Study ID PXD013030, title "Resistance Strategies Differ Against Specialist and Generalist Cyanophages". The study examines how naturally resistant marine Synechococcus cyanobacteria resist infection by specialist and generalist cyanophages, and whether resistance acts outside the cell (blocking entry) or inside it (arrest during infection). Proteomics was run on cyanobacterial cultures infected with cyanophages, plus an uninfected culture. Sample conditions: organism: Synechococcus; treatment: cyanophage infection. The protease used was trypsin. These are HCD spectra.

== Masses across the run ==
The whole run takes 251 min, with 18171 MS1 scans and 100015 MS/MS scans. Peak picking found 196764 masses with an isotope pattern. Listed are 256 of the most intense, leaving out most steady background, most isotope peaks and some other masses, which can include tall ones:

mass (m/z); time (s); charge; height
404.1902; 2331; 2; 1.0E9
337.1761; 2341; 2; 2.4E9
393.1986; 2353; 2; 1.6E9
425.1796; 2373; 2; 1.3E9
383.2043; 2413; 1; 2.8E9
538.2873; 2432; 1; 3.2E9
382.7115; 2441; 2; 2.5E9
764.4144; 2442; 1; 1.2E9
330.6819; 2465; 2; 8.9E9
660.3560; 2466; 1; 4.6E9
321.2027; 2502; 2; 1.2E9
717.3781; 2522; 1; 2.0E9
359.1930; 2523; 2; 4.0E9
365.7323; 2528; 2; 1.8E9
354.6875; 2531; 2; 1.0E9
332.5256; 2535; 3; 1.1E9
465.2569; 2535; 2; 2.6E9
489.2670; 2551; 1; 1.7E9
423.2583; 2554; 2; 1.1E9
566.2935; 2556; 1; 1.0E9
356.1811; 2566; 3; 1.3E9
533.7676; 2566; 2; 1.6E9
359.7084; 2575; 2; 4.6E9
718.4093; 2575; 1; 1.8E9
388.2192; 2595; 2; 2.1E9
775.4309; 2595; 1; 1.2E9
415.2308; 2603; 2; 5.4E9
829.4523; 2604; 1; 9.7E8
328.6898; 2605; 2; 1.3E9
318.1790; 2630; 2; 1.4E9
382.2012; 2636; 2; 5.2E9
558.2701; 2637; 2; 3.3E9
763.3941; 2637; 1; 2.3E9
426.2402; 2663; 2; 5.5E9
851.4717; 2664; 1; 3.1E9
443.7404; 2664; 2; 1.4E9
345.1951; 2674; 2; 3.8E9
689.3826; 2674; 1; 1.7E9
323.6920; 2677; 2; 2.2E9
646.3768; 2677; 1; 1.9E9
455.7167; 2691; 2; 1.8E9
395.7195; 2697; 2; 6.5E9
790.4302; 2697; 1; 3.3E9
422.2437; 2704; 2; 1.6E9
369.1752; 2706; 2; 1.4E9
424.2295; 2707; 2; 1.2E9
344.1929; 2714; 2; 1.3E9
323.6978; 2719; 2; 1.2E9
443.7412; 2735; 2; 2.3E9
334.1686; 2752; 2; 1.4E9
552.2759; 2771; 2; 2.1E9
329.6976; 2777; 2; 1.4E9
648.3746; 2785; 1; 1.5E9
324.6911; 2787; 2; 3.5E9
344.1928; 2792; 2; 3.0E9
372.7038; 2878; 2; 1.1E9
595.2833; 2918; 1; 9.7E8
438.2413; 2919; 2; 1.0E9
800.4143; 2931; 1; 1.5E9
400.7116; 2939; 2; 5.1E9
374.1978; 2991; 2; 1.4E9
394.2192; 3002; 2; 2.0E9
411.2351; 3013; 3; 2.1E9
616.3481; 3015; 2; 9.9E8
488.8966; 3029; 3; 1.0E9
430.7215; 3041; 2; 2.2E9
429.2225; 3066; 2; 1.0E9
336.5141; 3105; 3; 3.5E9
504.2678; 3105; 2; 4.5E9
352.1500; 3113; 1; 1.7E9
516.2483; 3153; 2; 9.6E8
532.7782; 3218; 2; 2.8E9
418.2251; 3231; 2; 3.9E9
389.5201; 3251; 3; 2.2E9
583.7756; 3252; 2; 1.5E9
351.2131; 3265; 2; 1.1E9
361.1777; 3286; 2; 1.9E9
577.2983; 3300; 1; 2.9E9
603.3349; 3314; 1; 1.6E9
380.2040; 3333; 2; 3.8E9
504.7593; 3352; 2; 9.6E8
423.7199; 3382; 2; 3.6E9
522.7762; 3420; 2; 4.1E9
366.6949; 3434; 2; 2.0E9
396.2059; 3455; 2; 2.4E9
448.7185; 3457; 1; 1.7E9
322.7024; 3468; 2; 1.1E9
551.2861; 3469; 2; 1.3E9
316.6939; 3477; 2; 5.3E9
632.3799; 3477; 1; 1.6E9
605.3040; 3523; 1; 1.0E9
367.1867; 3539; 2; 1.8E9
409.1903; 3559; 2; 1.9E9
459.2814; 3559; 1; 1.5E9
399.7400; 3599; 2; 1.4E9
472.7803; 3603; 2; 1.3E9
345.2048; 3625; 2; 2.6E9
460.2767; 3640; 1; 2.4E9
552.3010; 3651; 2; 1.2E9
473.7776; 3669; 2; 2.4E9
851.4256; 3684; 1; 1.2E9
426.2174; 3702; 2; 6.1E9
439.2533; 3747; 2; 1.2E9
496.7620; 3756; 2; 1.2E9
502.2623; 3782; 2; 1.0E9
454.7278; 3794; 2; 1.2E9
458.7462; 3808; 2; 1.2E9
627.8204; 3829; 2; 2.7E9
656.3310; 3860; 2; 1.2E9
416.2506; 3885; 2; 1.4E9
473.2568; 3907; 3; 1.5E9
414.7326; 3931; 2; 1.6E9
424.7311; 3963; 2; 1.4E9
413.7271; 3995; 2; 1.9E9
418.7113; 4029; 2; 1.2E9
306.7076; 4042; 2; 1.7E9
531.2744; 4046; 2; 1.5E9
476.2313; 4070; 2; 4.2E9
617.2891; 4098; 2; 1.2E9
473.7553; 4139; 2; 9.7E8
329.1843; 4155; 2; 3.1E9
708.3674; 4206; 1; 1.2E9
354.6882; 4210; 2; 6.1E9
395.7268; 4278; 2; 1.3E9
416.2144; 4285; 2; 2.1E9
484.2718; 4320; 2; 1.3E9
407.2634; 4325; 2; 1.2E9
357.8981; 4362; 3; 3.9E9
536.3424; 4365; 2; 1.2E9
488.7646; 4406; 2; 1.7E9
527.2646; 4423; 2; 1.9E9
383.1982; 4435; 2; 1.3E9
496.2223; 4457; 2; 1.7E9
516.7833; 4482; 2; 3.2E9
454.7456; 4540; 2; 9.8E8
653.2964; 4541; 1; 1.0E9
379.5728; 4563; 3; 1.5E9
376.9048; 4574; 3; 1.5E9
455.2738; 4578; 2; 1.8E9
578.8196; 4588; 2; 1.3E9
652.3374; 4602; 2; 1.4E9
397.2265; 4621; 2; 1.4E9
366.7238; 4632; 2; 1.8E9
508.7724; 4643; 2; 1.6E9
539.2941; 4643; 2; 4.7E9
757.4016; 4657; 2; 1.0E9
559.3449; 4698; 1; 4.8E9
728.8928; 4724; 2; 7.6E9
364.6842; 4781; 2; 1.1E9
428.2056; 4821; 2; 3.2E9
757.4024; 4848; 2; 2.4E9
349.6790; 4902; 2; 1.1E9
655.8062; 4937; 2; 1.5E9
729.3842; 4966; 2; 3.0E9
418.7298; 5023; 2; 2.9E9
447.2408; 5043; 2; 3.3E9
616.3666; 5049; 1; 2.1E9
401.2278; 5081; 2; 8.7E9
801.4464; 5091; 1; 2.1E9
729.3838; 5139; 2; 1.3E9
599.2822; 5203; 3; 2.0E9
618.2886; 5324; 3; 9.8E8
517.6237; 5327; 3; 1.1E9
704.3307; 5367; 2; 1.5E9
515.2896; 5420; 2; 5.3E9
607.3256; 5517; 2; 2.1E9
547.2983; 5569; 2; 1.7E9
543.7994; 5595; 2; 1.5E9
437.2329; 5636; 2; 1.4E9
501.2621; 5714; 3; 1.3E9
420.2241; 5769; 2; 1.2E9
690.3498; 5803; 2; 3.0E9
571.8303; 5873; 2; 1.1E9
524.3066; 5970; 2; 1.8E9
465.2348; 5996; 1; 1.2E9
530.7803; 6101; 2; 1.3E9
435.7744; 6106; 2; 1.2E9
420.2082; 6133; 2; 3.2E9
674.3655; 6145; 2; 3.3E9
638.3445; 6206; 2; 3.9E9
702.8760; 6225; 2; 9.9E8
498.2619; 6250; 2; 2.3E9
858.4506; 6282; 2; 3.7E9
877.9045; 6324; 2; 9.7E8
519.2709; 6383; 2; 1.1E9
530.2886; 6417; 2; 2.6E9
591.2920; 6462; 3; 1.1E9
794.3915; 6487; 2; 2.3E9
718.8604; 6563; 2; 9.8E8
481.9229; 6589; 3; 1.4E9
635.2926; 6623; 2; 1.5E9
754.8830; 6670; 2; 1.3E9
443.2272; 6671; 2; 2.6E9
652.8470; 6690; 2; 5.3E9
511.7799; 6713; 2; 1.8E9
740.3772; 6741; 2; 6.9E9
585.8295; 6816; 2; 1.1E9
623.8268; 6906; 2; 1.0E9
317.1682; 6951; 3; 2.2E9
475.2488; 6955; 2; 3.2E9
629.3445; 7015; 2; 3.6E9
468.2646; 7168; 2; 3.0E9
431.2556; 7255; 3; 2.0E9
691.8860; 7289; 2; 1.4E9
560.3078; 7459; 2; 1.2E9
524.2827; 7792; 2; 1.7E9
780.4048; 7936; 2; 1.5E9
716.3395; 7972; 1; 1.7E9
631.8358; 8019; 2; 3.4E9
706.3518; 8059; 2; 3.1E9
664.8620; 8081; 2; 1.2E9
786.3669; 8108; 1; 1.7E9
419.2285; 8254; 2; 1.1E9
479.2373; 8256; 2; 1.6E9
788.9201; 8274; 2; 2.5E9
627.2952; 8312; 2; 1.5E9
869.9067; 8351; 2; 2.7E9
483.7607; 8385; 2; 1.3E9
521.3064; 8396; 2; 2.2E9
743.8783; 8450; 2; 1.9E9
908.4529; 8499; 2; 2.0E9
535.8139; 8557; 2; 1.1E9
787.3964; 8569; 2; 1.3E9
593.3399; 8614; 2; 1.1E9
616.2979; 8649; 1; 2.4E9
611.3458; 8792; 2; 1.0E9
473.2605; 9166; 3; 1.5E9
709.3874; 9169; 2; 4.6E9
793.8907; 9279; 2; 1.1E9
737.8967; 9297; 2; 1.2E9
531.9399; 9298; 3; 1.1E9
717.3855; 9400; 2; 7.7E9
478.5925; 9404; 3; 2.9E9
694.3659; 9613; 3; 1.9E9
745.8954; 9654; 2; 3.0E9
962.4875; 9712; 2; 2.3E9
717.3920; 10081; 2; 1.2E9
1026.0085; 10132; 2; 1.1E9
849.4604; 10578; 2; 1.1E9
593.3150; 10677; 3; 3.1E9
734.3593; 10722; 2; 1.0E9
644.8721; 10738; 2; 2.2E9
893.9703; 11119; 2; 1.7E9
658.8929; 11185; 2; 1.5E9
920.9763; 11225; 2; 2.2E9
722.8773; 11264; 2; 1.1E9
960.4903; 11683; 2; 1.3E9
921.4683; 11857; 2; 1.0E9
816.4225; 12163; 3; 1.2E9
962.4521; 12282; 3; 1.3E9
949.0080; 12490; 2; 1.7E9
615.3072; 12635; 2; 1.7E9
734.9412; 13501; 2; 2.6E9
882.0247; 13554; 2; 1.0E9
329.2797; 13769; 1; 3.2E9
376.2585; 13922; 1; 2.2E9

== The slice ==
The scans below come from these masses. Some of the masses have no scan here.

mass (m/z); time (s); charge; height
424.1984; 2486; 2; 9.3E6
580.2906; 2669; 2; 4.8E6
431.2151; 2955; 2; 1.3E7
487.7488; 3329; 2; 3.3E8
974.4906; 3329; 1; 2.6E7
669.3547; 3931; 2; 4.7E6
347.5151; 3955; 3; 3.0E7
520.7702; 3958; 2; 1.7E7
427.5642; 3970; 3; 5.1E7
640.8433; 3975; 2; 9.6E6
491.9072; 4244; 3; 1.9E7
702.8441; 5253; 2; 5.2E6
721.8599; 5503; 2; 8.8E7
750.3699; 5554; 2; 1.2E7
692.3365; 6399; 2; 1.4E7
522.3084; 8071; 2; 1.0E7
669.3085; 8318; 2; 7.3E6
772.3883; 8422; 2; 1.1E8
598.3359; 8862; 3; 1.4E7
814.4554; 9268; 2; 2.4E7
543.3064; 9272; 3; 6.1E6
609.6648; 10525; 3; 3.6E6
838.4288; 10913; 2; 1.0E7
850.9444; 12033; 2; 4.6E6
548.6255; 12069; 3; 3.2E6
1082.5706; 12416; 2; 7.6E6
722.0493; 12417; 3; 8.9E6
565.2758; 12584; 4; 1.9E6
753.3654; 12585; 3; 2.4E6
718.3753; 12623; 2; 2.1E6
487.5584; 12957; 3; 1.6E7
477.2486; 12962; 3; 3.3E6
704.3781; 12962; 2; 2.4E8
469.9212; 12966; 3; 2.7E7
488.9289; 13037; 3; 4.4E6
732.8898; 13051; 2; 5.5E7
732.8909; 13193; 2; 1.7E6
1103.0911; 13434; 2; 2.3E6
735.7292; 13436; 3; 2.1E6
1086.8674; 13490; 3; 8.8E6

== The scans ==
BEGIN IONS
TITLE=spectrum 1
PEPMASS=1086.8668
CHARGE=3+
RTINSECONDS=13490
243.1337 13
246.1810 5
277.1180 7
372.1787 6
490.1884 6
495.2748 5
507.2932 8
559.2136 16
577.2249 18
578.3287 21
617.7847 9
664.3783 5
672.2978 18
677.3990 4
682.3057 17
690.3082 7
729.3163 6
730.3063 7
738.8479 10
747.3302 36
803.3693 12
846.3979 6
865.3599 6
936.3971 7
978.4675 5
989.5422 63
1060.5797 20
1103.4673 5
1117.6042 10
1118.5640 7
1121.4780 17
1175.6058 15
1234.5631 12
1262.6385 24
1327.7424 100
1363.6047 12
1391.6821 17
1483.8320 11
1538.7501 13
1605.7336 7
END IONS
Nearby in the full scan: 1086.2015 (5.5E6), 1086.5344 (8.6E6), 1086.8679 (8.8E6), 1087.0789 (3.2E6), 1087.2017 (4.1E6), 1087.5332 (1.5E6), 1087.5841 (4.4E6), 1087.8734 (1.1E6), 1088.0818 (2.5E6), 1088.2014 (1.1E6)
Match: TTALM(ox)DTDAGQIELELFESDAPNTVANFVK at M+2
Certainty: 0.90
Peaks accounted for:
243.1337  int(IE)
246.1810  y2
277.1180  int(FE)
372.1787  int(ELE)
495.2748  y9²⁺
507.2932  y4
578.3287  y5
677.3990  y6
865.3599  b8
936.3971  b9
989.5422  y9
1060.5797  y10
1103.4673  b11-H2O
1121.4780  b11
1175.6058  y11
1234.5631  b12
1262.6385  y12
1363.6047  b13
1391.6821  y13
1538.7501  y14
1605.7336  b15

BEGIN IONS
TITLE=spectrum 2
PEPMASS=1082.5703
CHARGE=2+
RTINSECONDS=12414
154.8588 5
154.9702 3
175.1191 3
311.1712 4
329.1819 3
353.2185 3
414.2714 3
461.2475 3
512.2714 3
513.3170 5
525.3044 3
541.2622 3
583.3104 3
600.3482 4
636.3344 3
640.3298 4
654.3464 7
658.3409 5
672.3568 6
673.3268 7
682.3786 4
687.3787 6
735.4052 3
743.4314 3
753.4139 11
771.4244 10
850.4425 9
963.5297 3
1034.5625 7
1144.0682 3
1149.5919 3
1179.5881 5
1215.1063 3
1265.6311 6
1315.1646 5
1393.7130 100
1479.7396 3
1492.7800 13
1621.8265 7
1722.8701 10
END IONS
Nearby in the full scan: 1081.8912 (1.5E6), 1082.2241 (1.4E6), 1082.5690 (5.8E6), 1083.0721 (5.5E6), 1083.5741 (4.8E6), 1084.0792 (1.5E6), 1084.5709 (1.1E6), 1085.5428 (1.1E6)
Match: LGASLTEVPFDAIYSSPLQR
Certainty: 0.99
Peaks accounted for:
175.1191  y1
311.1712  b4-H2O
329.1819  b4
513.3170  y4
525.3044  b6-H2O
600.3482  y5
654.3464  b7-H2O
672.3568  b7
687.3787  y6
743.4314  a8
753.4139  b8-H2O
771.4244  b8
850.4425  y7
963.5297  y8
1034.5625  y9
1149.5919  y10
1393.7130  y12
1492.7800  y13
1621.8265  y14
1722.8701  y15

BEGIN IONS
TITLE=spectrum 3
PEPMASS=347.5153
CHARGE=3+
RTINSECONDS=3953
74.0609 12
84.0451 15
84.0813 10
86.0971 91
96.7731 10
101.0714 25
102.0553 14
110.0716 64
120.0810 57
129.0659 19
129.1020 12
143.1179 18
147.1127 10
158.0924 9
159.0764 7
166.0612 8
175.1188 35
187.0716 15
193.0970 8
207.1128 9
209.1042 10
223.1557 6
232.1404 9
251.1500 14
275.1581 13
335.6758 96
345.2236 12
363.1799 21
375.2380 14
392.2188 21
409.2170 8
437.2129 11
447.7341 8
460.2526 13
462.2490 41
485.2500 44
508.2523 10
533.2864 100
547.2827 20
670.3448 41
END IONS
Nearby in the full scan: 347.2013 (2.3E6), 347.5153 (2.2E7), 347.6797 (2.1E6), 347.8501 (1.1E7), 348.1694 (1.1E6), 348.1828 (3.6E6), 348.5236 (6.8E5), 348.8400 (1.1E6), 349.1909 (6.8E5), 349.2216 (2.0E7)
Match: AGEIHAVMGR
Certainty: 0.99
Peaks accounted for:
84.0451  immonium E-H2O
86.0971  immonium L/I
101.0714  a2
102.0553  immonium E
110.0716  immonium H
129.0659  b2
158.0924  y1-NH3
159.0764  int(GE-CO)
175.1188  y1
187.0716  int(GE)
209.1042  int(HA)
223.1557  int(IH-CO)
232.1404  y2
251.1500  int(IH)
335.6758  y6²⁺
363.1799  y3
392.2188  y7²⁺
437.2129  int(GEIH)
447.7341  y8-H2O²⁺
462.2490  y4
485.2500  y9²⁺
508.2523  b5
533.2864  y5
670.3448  y6

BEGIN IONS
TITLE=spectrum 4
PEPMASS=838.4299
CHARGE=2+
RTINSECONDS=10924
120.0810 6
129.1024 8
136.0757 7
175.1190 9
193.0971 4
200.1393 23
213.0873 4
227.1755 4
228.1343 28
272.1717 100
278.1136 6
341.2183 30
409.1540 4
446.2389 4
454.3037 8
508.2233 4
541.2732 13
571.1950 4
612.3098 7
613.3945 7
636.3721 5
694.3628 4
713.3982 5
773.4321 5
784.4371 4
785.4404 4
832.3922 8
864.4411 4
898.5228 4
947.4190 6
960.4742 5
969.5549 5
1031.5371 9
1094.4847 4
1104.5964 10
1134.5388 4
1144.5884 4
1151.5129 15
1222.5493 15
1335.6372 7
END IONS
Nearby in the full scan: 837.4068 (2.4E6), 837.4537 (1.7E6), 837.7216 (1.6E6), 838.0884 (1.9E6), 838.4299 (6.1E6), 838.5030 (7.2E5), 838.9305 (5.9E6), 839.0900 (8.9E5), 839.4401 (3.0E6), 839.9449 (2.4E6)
Match: NILLAGFDGYAPGDPR
Certainty: 0.99
Peaks accounted for:
120.0810  immonium F
136.0757  immonium Y
175.1190  y1
200.1393  a2
213.0873  int(DP)
227.1755  int(IL)
228.1343  b2
272.1717  y2
341.2183  b3
454.3037  b4
541.2732  y5
612.3098  y6
832.3922  y8
947.4190  y9
1094.4847  y10
1151.5129  y11
1222.5493  y12
1335.6372  y13

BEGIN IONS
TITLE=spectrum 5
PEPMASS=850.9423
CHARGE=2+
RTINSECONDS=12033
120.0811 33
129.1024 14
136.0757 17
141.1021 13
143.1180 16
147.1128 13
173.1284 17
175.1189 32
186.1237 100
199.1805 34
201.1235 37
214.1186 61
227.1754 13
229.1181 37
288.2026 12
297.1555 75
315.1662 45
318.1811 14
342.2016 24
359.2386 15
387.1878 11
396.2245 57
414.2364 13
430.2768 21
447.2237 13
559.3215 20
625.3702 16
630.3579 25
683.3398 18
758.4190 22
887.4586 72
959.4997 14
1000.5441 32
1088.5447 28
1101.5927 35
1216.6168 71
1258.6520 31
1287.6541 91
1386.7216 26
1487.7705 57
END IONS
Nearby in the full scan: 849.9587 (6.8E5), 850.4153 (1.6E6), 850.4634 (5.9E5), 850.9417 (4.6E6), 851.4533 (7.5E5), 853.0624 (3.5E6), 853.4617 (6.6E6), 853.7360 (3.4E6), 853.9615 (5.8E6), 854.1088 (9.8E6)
Match: (cam)-GVTVADTIEQAEAAIR
Certainty: 0.70
Peaks accounted for:
173.1284  int(VT-CO)
175.1189  y1
186.1237  a2
201.1235  int(VT)
214.1186  b2
288.2026  y2
297.1555  b3-H2O
315.1662  b3
359.2386  y3
387.1878  int(TVAD)
396.2245  b4-H2O
414.2364  b4
430.2768  y4
559.3215  y5
630.3579  y6
683.3398  b7-H2O
758.4190  y7
887.4586  y8
1000.5441  y9
1101.5927  y10
1216.6168  y11
1287.6541  y12
1386.7216  y13
1487.7705  y14

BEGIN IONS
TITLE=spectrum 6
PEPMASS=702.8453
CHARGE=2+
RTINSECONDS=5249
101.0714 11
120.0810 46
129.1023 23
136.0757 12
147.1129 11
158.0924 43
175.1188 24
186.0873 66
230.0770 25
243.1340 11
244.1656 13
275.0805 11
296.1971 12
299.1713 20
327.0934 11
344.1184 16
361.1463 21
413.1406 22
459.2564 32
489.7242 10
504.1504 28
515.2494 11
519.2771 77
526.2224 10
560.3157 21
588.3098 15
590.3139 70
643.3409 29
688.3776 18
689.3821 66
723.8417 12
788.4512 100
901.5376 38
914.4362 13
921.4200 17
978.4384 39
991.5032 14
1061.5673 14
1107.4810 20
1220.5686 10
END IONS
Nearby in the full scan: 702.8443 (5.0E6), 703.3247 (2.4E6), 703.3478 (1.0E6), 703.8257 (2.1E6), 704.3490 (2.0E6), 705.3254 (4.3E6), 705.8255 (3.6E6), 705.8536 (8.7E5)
Match: DNNC(cam)IVVAPSTSK
Certainty: 0.99
Peaks accounted for:
129.1023  y1-H2O
147.1129  y1
230.0770  b2
275.0805  int(NC(cam))
327.0934  b3-NH3
344.1184  b3
504.1504  b4
519.2771  y5
588.3098  y11²⁺
590.3139  y6
689.3821  y7
788.4512  y8
901.5376  y9
1061.5673  y10

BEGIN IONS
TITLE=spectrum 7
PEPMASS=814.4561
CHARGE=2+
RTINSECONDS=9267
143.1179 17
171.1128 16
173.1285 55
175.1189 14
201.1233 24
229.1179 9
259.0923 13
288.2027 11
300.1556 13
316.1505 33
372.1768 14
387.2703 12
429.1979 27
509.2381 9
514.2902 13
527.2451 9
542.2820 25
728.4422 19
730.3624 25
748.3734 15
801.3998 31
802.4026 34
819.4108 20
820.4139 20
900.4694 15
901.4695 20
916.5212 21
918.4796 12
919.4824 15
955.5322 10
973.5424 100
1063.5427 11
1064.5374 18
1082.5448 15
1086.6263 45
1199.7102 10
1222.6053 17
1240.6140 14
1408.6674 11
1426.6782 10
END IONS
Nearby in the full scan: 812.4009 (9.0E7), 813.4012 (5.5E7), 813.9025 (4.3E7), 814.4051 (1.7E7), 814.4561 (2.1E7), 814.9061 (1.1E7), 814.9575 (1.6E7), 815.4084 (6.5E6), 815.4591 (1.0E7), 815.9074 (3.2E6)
Match: AVEELLGTSGQGVVLR
Certainty: 0.99
Peaks accounted for:
143.1179  a2
171.1128  b2
175.1189  y1
201.1233  int(VE-CO)
229.1179  int(VE)
259.0923  int(EE)
288.2027  y2
300.1556  b3
372.1768  int(EEL)
387.2703  y3
429.1979  b4
514.2902  a5
542.2820  b5
728.4422  y7
900.4694  b9
916.5212  y9
955.5322  y10-H2O
973.5424  y10
1086.6263  y11
1199.7102  y12

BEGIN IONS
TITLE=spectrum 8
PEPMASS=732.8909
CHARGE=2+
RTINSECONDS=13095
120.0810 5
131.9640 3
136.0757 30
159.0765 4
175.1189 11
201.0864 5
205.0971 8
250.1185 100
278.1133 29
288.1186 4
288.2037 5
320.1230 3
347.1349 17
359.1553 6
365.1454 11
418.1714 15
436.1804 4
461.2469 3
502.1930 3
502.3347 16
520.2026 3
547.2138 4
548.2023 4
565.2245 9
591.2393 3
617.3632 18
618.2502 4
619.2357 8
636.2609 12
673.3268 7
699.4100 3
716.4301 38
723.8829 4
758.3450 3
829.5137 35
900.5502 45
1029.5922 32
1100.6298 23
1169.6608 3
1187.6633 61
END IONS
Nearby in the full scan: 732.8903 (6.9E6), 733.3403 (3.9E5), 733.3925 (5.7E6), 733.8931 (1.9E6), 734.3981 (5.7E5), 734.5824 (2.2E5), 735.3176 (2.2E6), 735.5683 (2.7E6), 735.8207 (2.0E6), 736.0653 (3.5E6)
Match: not identified

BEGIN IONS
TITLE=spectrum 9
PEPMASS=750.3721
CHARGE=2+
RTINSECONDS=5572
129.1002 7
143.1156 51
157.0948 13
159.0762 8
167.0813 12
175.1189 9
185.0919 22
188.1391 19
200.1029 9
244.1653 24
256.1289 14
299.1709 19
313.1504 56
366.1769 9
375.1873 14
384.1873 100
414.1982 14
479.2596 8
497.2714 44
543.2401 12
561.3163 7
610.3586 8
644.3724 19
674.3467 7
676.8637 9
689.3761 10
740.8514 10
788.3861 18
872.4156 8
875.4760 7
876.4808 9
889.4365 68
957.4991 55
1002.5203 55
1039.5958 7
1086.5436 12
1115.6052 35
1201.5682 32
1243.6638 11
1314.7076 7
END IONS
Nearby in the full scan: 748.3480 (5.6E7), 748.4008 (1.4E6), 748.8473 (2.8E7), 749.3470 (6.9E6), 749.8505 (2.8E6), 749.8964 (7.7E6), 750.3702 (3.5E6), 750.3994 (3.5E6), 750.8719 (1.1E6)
Match: (cam)-LQDEPSEPLSATR
Certainty: 0.40
Peaks accounted for:
143.1156  a1
175.1189  y1
299.1709  b2
414.1982  b3
543.2401  b4
644.3724  y6
957.4991  y9
1086.5436  y10
1201.5682  y11

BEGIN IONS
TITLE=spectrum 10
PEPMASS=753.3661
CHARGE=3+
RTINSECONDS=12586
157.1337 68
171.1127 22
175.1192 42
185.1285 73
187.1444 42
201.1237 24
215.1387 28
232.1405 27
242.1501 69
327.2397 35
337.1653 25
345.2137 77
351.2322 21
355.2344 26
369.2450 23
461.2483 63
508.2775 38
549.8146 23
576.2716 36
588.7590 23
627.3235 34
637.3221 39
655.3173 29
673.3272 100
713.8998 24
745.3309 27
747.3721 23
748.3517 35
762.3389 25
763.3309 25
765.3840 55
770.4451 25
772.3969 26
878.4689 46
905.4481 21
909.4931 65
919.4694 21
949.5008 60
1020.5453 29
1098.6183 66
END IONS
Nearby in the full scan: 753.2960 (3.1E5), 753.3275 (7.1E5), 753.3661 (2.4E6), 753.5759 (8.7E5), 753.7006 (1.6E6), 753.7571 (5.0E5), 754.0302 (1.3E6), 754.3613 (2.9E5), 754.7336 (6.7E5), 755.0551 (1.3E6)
Match: LAGLLSLDAETTAALQEYPTK and an iron(III) ion in place of three protons (+52.911 Da), position not fixed by the fragments
Certainty: 0.90
Peaks accounted for:
157.1337  a2
171.1127  int(GL)
185.1285  b2
201.1237  int(LS)
242.1501  b3
327.2397  a4
345.2137  y3
355.2344  b4
508.2775  y4
637.3221  y5
748.3517  y6-NH3
765.3840  y6
878.4689  y7
949.5008  y8
1020.5453  y9

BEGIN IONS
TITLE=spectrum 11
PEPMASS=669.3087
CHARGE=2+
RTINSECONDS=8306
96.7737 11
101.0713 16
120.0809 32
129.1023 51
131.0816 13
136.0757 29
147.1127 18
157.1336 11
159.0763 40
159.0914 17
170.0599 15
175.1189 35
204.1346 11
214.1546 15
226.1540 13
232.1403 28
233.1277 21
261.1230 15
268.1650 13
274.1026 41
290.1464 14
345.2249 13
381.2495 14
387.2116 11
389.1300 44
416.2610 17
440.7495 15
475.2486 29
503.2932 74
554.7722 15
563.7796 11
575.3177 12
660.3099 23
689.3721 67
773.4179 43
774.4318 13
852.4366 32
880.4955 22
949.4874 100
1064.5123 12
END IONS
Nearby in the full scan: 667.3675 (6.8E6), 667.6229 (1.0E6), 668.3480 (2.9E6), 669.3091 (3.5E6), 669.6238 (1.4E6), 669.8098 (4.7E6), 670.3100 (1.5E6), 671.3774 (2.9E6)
Match: TGDDPYWSAIGR
Certainty: 0.99
Peaks accounted for:
131.0816  a2
136.0757  immonium Y
159.0763  b2
159.0914  immonium W
175.1189  y1
232.1403  y2
233.1277  int(PY-CO)
261.1230  int(PY)
274.1026  b3
345.2249  y3
389.1300  b4
416.2610  y4
475.2486  y8²⁺
503.2932  y5
660.3099  p-H2O²⁺
689.3721  y6
852.4366  y7
949.4874  y8
1064.5123  y9

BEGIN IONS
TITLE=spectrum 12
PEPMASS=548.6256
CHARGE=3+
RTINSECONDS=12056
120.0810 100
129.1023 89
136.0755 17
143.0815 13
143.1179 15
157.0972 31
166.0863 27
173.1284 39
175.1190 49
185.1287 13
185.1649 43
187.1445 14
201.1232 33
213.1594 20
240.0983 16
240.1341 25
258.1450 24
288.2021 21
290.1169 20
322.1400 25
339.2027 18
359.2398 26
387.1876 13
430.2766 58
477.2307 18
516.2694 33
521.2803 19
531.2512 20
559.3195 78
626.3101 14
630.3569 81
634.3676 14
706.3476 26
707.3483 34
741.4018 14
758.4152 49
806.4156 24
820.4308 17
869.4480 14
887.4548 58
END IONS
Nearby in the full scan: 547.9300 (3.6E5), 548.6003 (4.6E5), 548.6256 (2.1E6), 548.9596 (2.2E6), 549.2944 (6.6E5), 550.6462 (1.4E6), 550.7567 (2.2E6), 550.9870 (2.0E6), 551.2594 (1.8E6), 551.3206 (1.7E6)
Match: GVTVADTIEQAEAAIR
Certainty: 0.99
Peaks accounted for:
129.1023  a2
143.0815  int(AA)
157.0972  b2
173.1284  int(VT-CO)
175.1190  y1
185.1287  int(AI)
201.1232  int(VT)
240.1341  b3-H2O
258.1450  b3
288.2021  y2
339.2027  b4-H2O
359.2398  y3
387.1876  int(TVAD)
430.2766  y4
559.3195  y5
626.3101  b7-H2O
630.3569  y6
758.4152  y7
869.4480  y8-H2O
887.4548  y8

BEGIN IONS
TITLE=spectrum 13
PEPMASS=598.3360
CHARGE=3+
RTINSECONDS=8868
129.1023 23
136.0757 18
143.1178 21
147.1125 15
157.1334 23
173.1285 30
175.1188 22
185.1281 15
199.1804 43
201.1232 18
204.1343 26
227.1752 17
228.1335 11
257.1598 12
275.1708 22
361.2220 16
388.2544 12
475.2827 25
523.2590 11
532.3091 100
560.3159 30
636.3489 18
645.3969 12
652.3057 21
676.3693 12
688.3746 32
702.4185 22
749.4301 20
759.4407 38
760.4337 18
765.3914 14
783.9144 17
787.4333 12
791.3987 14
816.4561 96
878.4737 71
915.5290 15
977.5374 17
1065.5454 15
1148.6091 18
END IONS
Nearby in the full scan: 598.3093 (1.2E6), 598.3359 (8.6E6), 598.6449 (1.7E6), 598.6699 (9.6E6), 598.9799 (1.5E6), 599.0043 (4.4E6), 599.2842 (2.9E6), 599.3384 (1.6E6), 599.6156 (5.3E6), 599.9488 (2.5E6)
Match: LLNTHGIEVGGGLGSLAGK
Certainty: 0.99
Peaks accounted for:
129.1023  y1-H2O
147.1125  y1
157.1334  int(LA-CO)
173.1285  int(SL-CO)
185.1281  int(LA)
199.1804  a2
201.1232  int(SL)
204.1343  y2
227.1752  b2
228.1335  int(LN)
257.1598  y3-H2O
275.1708  y3
388.2544  y4
475.2827  y5
532.3091  y6
636.3489  b6
645.3969  y7
676.3693  y15²⁺
702.4185  y8
749.4301  b7
759.4407  y9
783.9144  y17²⁺
816.4561  y10
878.4737  b8
915.5290  y11
977.5374  b9
1148.6091  b12

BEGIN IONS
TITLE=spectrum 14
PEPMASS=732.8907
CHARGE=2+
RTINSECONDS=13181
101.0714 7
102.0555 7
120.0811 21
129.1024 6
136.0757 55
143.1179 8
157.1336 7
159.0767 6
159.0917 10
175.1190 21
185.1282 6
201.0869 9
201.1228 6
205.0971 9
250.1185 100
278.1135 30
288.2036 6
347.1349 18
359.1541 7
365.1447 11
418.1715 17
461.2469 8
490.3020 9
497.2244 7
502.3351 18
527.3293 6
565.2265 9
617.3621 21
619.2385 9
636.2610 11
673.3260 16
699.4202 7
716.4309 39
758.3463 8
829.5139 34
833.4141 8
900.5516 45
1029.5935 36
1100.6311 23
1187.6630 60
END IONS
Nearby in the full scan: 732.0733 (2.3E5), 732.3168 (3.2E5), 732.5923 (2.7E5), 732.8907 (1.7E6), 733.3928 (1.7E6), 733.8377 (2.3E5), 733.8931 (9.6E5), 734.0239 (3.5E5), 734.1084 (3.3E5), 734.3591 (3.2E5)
Match: (cam)-GYSAEAIVDTILR
Certainty: 0.60
Peaks accounted for:
102.0555  immonium E
136.0757  immonium Y
157.1336  int(AI-CO)
159.0767  int(SA)
175.1190  y1
185.1282  int(AI)
201.0869  int(AE)
250.1185  a2
278.1135  b2
288.2036  y2
347.1349  b3-H2O
359.1541  int(SAEA)
365.1447  b3
418.1715  b4-H2O
502.3351  y4
565.2265  b5
617.3621  y5
636.2610  b6
716.4309  y6
829.5139  y7
900.5516  y8
1029.5935  y9
1100.6311  y10
1187.6630  y11

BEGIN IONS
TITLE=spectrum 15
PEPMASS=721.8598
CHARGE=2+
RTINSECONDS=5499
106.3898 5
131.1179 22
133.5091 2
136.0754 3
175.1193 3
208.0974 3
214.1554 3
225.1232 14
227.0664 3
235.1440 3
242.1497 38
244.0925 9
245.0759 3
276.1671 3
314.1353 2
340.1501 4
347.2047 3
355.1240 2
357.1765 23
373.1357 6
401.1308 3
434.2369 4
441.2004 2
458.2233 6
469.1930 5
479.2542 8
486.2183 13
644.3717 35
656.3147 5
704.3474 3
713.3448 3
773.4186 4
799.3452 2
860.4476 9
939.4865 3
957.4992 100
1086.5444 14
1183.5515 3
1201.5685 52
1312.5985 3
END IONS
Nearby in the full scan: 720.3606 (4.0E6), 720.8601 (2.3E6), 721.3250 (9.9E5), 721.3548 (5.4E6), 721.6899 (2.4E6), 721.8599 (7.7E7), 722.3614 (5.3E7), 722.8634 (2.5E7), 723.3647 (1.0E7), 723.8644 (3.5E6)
Match: LQDEPSEPLSATR
Certainty: 0.99
Peaks accounted for:
175.1193  y1
214.1554  a2
225.1232  b2-NH3
227.0664  int(DE-H2O)
242.1497  b2
244.0925  int(QD)
245.0759  int(DE)
276.1671  y2
314.1353  int(EPS)
340.1501  b3-NH3
347.2047  y3
355.1240  int(QDE-H2O)
357.1765  b3
373.1357  int(QDE)
434.2369  y4
458.2233  a4
469.1930  b4-NH3
479.2542  y9²⁺
486.2183  b4
644.3717  y6
656.3147  y12-H2O²⁺
713.3448  p-NH3²⁺
773.4186  y7
799.3452  b7
860.4476  y8
939.4865  y9-H2O
957.4992  y9
1086.5444  y10
1183.5515  y11-H2O
1201.5685  y11
1312.5985  y12-NH3

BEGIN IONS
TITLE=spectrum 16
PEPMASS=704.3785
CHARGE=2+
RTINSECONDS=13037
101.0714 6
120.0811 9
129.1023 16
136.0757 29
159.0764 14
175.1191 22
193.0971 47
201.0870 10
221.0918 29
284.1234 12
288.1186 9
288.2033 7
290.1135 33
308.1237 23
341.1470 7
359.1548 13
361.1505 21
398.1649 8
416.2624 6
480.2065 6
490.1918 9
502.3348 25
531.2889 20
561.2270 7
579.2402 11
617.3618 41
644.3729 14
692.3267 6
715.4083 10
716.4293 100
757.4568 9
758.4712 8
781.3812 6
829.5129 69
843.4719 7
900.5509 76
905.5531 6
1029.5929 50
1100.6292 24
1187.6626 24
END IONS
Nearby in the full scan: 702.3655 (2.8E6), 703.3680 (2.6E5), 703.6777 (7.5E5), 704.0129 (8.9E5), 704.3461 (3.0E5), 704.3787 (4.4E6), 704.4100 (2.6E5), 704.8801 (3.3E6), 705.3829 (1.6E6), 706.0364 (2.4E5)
Match: GYSAEAIVDTILR
Certainty: 0.99
Peaks accounted for:
136.0757  immonium Y
159.0764  int(SA)
175.1191  y1
193.0971  a2
201.0870  int(AE)
221.0918  b2
288.1186  int(SAE)
288.2033  y2
290.1135  b3-H2O
308.1237  b3
359.1548  int(SAEA)
361.1505  b4-H2O
490.1918  b5-H2O
502.3348  y4
561.2270  b6-H2O
579.2402  b6
617.3618  y5
692.3267  b7
716.4293  y6
829.5129  y7
900.5509  y8
1029.5929  y9
1100.6292  y10
1187.6626  y11

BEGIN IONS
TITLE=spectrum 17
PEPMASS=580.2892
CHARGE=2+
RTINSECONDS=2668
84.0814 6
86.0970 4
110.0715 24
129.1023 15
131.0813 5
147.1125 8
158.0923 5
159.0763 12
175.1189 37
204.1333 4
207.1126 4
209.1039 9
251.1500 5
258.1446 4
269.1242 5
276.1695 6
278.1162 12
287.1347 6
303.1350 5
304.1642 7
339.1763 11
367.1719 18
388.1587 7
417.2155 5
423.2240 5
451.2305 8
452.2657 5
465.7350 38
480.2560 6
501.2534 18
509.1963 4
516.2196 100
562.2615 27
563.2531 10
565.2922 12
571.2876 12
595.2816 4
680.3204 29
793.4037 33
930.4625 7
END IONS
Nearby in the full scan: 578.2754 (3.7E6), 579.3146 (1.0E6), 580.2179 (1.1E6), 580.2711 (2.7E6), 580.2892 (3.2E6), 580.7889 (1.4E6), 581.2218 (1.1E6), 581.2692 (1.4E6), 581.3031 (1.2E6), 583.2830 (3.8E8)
Match: SAAHLDSTTTR
Certainty: 0.99
Peaks accounted for:
86.0970  immonium L/I
110.0715  immonium H
131.0813  a2
158.0923  y1-NH3
159.0763  b2
175.1189  y1
209.1039  int(AH)
251.1500  int(HL)
276.1695  y2
339.1763  a4
367.1719  b4
465.7350  y8²⁺
480.2560  b5
501.2534  y9²⁺
565.2922  y5
571.2876  p-H2O²⁺
595.2816  b6
680.3204  y6
793.4037  y7
930.4625  y8

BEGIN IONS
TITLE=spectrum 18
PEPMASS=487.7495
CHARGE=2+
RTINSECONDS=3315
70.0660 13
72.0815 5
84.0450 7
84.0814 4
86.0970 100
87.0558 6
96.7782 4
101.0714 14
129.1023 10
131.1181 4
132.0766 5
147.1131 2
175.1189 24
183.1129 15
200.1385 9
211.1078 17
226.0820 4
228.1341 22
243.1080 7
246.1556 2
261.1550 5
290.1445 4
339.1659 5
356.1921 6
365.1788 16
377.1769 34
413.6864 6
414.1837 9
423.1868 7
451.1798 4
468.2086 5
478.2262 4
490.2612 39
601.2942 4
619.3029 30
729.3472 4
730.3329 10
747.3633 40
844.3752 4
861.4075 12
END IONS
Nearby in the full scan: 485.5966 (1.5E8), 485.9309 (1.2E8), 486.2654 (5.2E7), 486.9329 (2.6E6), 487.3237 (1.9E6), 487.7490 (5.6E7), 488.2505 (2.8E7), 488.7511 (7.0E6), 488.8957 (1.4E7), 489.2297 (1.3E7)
Match: LNQELSDR
Certainty: 0.99
Peaks accounted for:
84.0450  immonium E-H2O
86.0970  immonium L/I
87.0558  immonium N
101.0714  immonium Q
175.1189  y1
200.1385  a2
211.1078  b2-NH3
228.1341  b2
243.1080  int(NQ)
290.1445  y2
339.1659  b3-NH3
356.1921  b3
365.1788  y6-H2O²⁺
377.1769  y3
468.2086  b4-NH3
490.2612  y4
601.2942  y5-H2O
619.3029  y5
729.3472  y6-H2O
730.3329  y6-NH3
747.3633  y6
844.3752  y7-NH3
861.4075  y7

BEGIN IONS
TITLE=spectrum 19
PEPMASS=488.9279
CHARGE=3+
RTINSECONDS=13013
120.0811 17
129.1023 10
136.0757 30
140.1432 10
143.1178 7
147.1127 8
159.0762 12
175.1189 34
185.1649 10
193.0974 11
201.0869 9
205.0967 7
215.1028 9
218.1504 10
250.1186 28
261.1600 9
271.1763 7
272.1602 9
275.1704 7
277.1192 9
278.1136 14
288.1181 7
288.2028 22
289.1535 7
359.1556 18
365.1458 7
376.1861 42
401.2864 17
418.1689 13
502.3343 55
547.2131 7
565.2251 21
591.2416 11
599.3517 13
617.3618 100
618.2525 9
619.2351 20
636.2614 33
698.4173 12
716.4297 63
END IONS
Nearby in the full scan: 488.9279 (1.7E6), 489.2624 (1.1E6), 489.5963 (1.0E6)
Against scan 16, this peptide measures about 57.02 Da heavier. Recurring here: scan 16's y1, y2, y4, y5 and y6. Moved by the same mass: scan 16's b2 to 278.1136, b3 to 365.1458, b6 to 636.2614.
Match: (cam)-GYSAEAIVDTILR
Certainty: 0.70
Peaks accounted for:
136.0757  immonium Y
159.0762  int(SA)
175.1189  y1
201.0869  int(AE)
215.1028  int(VD)
250.1186  a2
271.1763  y2-NH3
278.1136  b2
288.1181  int(SAE)
288.2028  y2
359.1556  int(SAEA)
365.1458  b3
401.2864  y3
418.1689  b4-H2O
502.3343  y4
547.2131  b5-H2O
565.2251  b5
599.3517  y5-H2O
617.3618  y5
618.2525  b6-H2O
636.2614  b6
698.4173  y6-H2O
716.4297  y6

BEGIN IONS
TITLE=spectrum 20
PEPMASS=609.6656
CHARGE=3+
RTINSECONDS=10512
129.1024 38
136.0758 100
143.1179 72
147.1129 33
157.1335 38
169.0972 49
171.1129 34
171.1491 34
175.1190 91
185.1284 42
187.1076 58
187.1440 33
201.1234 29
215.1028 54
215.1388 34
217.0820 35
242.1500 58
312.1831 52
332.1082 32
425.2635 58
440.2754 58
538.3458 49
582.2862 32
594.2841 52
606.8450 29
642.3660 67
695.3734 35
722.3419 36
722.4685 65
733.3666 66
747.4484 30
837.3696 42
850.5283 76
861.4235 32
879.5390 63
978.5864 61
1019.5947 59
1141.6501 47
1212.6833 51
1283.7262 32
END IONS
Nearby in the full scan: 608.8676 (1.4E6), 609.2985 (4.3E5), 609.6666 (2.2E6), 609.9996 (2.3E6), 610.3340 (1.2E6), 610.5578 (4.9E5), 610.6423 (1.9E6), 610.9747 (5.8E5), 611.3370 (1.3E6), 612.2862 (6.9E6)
Match: VDDTLAAYQQLALLHR
Certainty: 0.99
Peaks accounted for:
136.0758  immonium Y
157.1335  int(LA-CO)
175.1190  y1
185.1284  int(LA)
187.1076  a2
187.1440  int(TL-CO)
215.1028  b2
215.1388  int(TL)
217.0820  int(DT)
242.1500  int(QL)
332.1082  int(DDT)
425.2635  y3
538.3458  y4
606.8450  y10²⁺
642.3660  y11²⁺
722.4685  y6
850.5283  y7
978.5864  y8
1141.6501  y9
1212.6833  y10
1283.7262  y11

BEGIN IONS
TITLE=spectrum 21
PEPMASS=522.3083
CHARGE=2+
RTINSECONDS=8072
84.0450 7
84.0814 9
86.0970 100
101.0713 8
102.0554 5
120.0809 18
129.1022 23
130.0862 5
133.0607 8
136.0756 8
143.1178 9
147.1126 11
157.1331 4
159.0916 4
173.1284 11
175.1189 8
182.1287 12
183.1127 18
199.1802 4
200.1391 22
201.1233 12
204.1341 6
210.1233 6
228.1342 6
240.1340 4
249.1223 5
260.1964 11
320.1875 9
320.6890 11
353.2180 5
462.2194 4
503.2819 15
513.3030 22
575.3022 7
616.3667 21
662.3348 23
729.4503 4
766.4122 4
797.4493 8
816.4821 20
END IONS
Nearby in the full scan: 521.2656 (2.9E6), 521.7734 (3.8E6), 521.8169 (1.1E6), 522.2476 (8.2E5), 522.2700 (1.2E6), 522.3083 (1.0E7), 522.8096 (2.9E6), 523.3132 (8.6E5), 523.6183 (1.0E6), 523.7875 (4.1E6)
Match: QVSLIDQLK
Certainty: 0.99
Peaks accounted for:
84.0450  immonium Q-NH3
84.0814  immonium K-NH3
86.0970  immonium L/I
101.0713  a1
129.1022  y1-H2O
130.0862  y1-NH3
147.1126  y1
173.1284  int(SL-CO)
183.1127  int(SL-H2O)
200.1391  a2
201.1233  int(SL)
210.1233  b2-H2O
228.1342  b2
260.1964  y2
503.2819  y4
513.3030  p-H2O²⁺
616.3667  y5
729.4503  y6
766.4122  b7-H2O
816.4821  y7

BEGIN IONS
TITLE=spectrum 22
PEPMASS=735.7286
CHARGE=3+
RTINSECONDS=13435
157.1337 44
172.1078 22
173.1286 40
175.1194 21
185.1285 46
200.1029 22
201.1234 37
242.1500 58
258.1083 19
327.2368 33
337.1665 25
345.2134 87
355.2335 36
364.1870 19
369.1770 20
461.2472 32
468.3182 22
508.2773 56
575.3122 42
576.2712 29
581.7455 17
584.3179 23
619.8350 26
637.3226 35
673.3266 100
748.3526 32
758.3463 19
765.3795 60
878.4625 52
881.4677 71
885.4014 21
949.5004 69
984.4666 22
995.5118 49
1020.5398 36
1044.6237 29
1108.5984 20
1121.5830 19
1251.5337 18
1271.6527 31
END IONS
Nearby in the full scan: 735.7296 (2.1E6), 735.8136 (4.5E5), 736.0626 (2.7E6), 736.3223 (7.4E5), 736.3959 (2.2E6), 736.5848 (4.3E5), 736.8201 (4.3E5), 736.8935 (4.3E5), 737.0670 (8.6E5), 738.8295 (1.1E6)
Relative to scan 10, this peptide measures about 52.91 Da lighter. Shared peaks include scan 10's b4, y3, y4, y5, y6, y7, y8 and y9.
Match: LAGLLSLDAETTAALQEYPTK
Certainty: 0.99
Peaks accounted for:
157.1337  a2
173.1286  int(LS-CO)
185.1285  b2
201.1234  int(LS)
242.1500  b3
258.1083  int(QE)
327.2368  a4
345.2134  y3
355.2335  b4
468.3182  b5
508.2773  y4
637.3226  y5
748.3526  y6-NH3
765.3795  y6
878.4625  y7
949.5004  y8
1020.5398  y9
1121.5830  y10

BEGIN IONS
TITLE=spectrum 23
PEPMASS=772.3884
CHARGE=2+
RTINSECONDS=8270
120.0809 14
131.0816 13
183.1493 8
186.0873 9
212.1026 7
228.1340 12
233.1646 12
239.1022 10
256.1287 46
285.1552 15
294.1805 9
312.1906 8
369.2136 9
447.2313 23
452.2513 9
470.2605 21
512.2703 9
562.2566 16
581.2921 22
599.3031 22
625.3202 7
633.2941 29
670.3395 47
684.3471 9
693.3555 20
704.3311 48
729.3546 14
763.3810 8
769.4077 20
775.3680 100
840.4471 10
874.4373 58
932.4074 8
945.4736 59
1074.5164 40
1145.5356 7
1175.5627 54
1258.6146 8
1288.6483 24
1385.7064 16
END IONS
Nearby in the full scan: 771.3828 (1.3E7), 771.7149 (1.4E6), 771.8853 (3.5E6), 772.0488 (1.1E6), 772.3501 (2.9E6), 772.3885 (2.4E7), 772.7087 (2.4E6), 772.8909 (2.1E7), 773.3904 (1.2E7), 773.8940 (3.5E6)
Match: (cam)-TPLTEAVAAADSQGR
Certainty: 0.85
Peaks accounted for:
131.0816  a1
186.0873  int(QG)
228.1340  a2
256.1287  b2
294.1805  int(PLT-H2O)
312.1906  int(PLT)
369.2136  b3
447.2313  y4
452.2513  b4-H2O
470.2605  b4
512.2703  int(PLTEA)
562.2566  y5
581.2921  b5-H2O
599.3031  b5
633.2941  y6
670.3395  b6
684.3471  y14-H2O²⁺
693.3555  y14²⁺
704.3311  y7
763.3810  p-H2O²⁺
769.4077  b7
775.3680  y8
840.4471  b8
874.4373  y9
945.4736  y10
1074.5164  y11
1175.5627  y12
1288.6483  y13
1385.7064  y14

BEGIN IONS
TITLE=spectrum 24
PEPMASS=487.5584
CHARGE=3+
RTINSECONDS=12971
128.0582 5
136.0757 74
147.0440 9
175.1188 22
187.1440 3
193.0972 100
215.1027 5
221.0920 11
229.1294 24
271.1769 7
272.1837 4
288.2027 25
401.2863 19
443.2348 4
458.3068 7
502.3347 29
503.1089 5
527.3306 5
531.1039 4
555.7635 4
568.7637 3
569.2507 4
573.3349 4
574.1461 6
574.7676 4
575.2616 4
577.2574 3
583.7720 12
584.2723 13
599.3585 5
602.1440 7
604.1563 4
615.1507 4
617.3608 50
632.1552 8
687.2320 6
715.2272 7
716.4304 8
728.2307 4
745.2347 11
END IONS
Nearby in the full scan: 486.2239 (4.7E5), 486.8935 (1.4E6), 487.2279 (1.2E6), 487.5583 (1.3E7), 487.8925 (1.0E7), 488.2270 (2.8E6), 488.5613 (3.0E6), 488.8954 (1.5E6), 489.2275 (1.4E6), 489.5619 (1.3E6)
Compared with scan 16, the neutral mass is about 52.91 Da heavier. The peaks in common include that scan's b2, y1, y2, y4, y5 and y6. Shifted by that mass: that scan's b6 to 632.1552, b7 to 745.2347.
Match: GYSAEAIVDTILR + an iron(III) ion in place of three protons (+52.911 Da) (site open)
Certainty: 0.90
Peaks accounted for:
136.0757  immonium Y
175.1188  y1
193.0972  a2
215.1027  int(VD)
221.0920  b2
271.1769  y2-NH3
288.2027  y2
401.2863  y3
502.3347  y4
568.7637  y10-NH3²⁺
604.1563  a6
617.3608  y5
632.1552  b6
716.4304  y6
745.2347  b7

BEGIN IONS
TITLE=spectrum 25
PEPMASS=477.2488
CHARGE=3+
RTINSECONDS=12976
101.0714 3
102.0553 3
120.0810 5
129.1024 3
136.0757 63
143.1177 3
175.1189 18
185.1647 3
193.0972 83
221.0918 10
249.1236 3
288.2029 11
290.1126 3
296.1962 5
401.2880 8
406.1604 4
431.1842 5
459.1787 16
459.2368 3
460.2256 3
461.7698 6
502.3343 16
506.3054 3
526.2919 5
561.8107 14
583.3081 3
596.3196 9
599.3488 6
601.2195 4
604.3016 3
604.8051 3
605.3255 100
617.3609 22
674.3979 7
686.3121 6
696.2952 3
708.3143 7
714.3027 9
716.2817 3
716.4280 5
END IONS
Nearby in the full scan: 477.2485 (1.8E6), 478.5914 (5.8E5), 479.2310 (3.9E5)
Relative to scan 16, the neutral mass is about 21.98 Da heavier. The peaks in common include that scan's b2, y1, y2, y4, y5 and y6. Moved by the same mass: that scan's b6 to 601.2195, b7 to 714.3027.
Match: GYSAEAIVDTILR and a sodium ion in place of a proton (+21.982 Da), position not fixed by the fragments
Certainty: 0.90
Peaks accounted for:
136.0757  immonium Y
175.1189  y1
193.0972  a2
221.0918  b2
288.2029  y2
290.1126  b3-H2O
401.2880  y3
502.3343  y4
526.2919  y9²⁺
561.8107  y10²⁺
596.3196  y11-H2O²⁺
599.3488  y5-H2O
601.2195  b6
605.3255  y11²⁺
617.3609  y5
686.3121  a7
696.2952  b7-H2O
714.3027  b7
716.4280  y6

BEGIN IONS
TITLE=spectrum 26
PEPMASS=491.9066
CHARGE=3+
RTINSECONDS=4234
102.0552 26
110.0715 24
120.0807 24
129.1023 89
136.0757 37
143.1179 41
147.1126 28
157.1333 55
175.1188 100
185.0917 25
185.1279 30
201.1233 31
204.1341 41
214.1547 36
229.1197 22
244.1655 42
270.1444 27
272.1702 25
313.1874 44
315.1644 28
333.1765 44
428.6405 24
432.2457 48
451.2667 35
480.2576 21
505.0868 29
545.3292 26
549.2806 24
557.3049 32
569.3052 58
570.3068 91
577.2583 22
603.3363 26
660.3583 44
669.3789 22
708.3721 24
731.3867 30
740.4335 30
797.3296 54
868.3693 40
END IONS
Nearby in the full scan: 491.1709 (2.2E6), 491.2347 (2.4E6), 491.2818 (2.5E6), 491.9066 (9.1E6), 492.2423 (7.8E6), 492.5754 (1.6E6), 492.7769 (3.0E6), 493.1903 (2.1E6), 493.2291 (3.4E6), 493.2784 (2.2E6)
Match: TKDPEDGADLVE(cam)K
Certainty: 0.70
Peaks accounted for:
102.0552  immonium E
129.1023  y1-H2O
147.1126  y1
315.1644  y2-H2O
333.1765  y2
432.2457  y3
545.3292  y4
660.3583  y5
731.3867  y6
797.3296  b8-NH3

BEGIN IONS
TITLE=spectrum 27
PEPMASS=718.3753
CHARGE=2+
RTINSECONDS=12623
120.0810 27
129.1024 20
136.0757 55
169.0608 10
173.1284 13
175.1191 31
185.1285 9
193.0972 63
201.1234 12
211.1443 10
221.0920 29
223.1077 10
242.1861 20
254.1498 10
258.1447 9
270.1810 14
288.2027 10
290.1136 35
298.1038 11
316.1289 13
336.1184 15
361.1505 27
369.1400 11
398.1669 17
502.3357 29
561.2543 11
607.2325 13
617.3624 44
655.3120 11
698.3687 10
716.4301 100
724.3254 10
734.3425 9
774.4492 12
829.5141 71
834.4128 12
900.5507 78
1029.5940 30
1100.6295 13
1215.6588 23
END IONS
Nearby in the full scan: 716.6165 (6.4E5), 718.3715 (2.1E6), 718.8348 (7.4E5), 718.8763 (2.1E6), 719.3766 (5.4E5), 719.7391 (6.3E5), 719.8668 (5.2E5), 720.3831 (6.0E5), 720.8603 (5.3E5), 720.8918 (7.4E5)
Against scan 16, this peptide measures about 27.99 Da heavier. The peaks in common include scan 16's y2, y4, y5, y6, y7, y8, y9 and y10. Moved by the same mass: that scan's b3 to 336.1184, b6 to 607.2325, y11 to 1215.6588.
Match: GYS(fo)AEAIVDTILR
Certainty: 0.90
Peaks accounted for:
136.0757  immonium Y
175.1191  y1
185.1285  int(AI)
193.0972  a2
221.0920  b2
288.2027  y2
336.1184  b3
502.3357  y4
607.2325  b6
617.3624  y5
716.4301  y6
829.5141  y7
900.5507  y8
1029.5940  y9
1100.6295  y10
1215.6588  y11

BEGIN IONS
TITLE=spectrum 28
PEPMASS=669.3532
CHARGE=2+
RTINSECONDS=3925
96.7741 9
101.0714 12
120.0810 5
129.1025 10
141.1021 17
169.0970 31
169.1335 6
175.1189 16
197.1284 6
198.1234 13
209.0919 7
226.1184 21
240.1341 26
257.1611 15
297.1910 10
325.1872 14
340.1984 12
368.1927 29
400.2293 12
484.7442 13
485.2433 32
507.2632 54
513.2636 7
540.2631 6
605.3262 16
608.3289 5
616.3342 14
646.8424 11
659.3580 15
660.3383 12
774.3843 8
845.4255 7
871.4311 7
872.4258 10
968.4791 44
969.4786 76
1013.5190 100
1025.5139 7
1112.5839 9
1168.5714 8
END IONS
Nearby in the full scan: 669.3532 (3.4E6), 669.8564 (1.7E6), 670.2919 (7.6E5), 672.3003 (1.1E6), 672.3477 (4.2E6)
Match: (cam)-APVPAADMKPGAR
Certainty: 0.80
Peaks accounted for:
101.0714  a1
141.1021  int(PA-CO)
169.0970  int(PA)
169.1335  int(PV-CO)
175.1189  y1
197.1284  int(PV)
198.1234  a2
226.1184  b2
240.1341  int(PAA)
297.1910  a3
325.1872  b3
400.2293  y4
507.2632  y10²⁺
605.3262  y12²⁺
659.3580  y6
774.3843  y7
845.4255  y8
1013.5190  y10
1112.5839  y11

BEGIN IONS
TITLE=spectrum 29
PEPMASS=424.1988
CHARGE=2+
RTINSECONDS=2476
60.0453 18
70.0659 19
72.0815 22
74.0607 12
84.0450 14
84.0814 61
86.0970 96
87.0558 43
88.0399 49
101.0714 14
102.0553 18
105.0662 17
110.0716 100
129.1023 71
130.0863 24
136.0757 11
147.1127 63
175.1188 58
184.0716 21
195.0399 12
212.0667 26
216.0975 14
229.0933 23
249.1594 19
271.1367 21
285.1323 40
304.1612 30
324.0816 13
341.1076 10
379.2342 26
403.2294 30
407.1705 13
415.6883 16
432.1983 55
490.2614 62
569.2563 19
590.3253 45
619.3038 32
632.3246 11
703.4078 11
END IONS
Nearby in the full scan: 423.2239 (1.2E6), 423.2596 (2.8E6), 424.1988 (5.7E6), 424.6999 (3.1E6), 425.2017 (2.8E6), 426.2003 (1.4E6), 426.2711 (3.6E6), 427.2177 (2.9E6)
Match: NNESVER
Certainty: 0.99
Peaks accounted for:
60.0453  immonium S
72.0815  immonium V
84.0450  immonium E-H2O
87.0558  a1
102.0553  immonium E
175.1188  y1
212.0667  b2-NH3
229.0933  b2
304.1612  y2
341.1076  b3-NH3
403.2294  y3
415.6883  p-NH3²⁺
490.2614  y4
619.3038  y5

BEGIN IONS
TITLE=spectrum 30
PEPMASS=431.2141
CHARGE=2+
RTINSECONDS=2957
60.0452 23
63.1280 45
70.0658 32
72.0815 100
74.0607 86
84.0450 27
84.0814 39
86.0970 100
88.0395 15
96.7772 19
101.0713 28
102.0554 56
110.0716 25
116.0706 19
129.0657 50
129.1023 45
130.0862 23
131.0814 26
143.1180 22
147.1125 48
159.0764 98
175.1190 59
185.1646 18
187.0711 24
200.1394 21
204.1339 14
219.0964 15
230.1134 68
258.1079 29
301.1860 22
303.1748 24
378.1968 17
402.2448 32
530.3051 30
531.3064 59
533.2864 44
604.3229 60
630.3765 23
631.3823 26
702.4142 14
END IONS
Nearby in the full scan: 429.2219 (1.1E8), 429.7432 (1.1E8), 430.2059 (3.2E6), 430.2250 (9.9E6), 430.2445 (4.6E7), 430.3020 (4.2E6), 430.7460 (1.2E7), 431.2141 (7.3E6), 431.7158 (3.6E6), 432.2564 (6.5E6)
Match: AGEAMVQR
Certainty: 0.99
Peaks accounted for:
72.0815  immonium V
84.0450  immonium E-H2O
101.0713  a2
102.0554  immonium E
129.0657  b2
175.1190  y1
230.1134  a3
258.1079  b3
303.1748  y2
402.2448  y3
533.2864  y4
604.3229  y5

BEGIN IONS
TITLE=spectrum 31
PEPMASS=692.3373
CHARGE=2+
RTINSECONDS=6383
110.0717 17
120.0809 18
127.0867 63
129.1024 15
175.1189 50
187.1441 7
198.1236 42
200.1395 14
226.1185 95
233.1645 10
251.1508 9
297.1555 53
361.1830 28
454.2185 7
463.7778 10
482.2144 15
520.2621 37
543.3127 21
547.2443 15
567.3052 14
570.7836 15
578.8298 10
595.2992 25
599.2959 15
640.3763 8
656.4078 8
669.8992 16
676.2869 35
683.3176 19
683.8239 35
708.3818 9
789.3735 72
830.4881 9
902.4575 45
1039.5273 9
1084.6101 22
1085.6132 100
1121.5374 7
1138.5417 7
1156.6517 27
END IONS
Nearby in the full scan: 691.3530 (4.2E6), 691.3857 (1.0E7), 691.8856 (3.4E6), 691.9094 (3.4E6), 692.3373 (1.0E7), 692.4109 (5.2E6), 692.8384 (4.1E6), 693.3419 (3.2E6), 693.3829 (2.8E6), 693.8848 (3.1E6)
Match: WGTHLIEADADR
Certainty: 0.99
Peaks accounted for:
110.0717  immonium H
175.1189  y1
251.1508  int(HL)
361.1830  y3
454.2185  a4
482.2144  b4
520.2621  y9²⁺
547.2443  y5
567.3052  a5
570.7836  y10²⁺
595.2992  b5
599.2959  y11²⁺
676.2869  y6
683.8239  p-NH3²⁺
708.3818  b6
789.3735  y7
902.4575  y8

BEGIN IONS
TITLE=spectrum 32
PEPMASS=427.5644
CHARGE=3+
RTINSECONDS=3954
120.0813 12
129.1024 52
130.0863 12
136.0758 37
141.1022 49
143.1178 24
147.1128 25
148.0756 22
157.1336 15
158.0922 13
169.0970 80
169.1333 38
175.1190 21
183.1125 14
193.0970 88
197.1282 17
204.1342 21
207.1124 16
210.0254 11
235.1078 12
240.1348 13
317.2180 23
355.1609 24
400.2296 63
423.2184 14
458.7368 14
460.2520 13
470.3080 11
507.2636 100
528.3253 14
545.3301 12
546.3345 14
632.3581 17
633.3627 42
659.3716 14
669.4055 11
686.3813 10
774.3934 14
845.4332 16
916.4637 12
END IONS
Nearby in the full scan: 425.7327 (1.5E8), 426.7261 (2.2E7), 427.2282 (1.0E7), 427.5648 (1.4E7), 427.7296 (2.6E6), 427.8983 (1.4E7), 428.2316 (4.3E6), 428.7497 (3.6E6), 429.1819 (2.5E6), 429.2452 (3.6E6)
Match: APVPAADMKPGAR
Certainty: 0.99
Peaks accounted for:
141.1022  a2
158.0922  y1-NH3
169.0970  b2
169.1333  int(PV-CO)
175.1190  y1
197.1282  int(PV)
240.1348  int(PAA)
355.1609  int(PAAD)
400.2296  y4
423.2184  y8²⁺
458.7368  y9²⁺
507.2636  y10²⁺
528.3253  y5
659.3716  y6
774.3934  y7
845.4332  y8
916.4637  y9

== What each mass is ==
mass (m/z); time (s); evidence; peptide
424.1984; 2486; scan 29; NNESVER
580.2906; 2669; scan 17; SAAHLDSTTTR
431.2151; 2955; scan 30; AGEAMVQR
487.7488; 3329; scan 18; LNQELSDR
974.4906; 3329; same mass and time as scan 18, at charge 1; LNQELSDR
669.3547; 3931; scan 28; (cam)-APVPAADMKPGAR (uncertain)
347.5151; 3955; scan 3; AGEIHAVMGR
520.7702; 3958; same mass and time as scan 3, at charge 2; AGEIHAVMGR
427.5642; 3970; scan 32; APVPAADMKPGAR
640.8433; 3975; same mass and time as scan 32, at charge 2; APVPAADMKPGAR
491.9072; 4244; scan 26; TKDPEDGADLVE(cam)K (uncertain)
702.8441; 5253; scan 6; DNNC(cam)IVVAPSTSK
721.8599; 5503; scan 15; LQDEPSEPLSATR
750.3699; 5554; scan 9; (cam)-LQDEPSEPLSATR (only a guess)
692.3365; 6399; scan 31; WGTHLIEADADR
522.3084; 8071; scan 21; QVSLIDQLK
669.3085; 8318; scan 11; TGDDPYWSAIGR
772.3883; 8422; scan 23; (cam)-TPLTEAVAAADSQGR
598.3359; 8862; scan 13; LLNTHGIEVGGGLGSLAGK
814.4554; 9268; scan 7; AVEELLGTSGQGVVLR
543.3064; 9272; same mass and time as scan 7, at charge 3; AVEELLGTSGQGVVLR
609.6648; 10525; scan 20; VDDTLAAYQQLALLHR
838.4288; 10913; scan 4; NILLAGFDGYAPGDPR
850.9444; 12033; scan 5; (cam)-GVTVADTIEQAEAAIR (uncertain)
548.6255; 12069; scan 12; GVTVADTIEQAEAAIR
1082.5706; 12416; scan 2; LGASLTEVPFDAIYSSPLQR
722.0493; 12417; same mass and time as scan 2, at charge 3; LGASLTEVPFDAIYSSPLQR
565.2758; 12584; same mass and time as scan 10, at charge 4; LAGLLSLDAETTAALQEYPTK, carrying an iron(III) ion in place of three protons (+52.911 Da) at an undetermined site
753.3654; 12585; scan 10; LAGLLSLDAETTAALQEYPTK and an iron(III) ion in place of three protons (+52.911 Da), position not fixed by the fragments
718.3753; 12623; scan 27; GYS(fo)AEAIVDTILR
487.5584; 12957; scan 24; GYSAEAIVDTILR, carrying an iron(III) ion in place of three protons (+52.911 Da) at an undetermined site
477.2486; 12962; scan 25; GYSAEAIVDTILR, carrying a sodium ion in place of a proton (+21.982 Da) at an undetermined site
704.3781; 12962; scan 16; GYSAEAIVDTILR
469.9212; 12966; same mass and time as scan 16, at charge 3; GYSAEAIVDTILR
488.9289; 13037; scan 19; (cam)-GYSAEAIVDTILR (uncertain)
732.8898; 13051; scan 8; unlabelled
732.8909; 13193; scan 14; (cam)-GYSAEAIVDTILR (uncertain)
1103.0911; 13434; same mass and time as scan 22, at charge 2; LAGLLSLDAETTAALQEYPTK
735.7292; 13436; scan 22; LAGLLSLDAETTAALQEYPTK
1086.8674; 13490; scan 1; TTALM(ox)DTDAGQIELELFESDAPNTVANFVK at M+2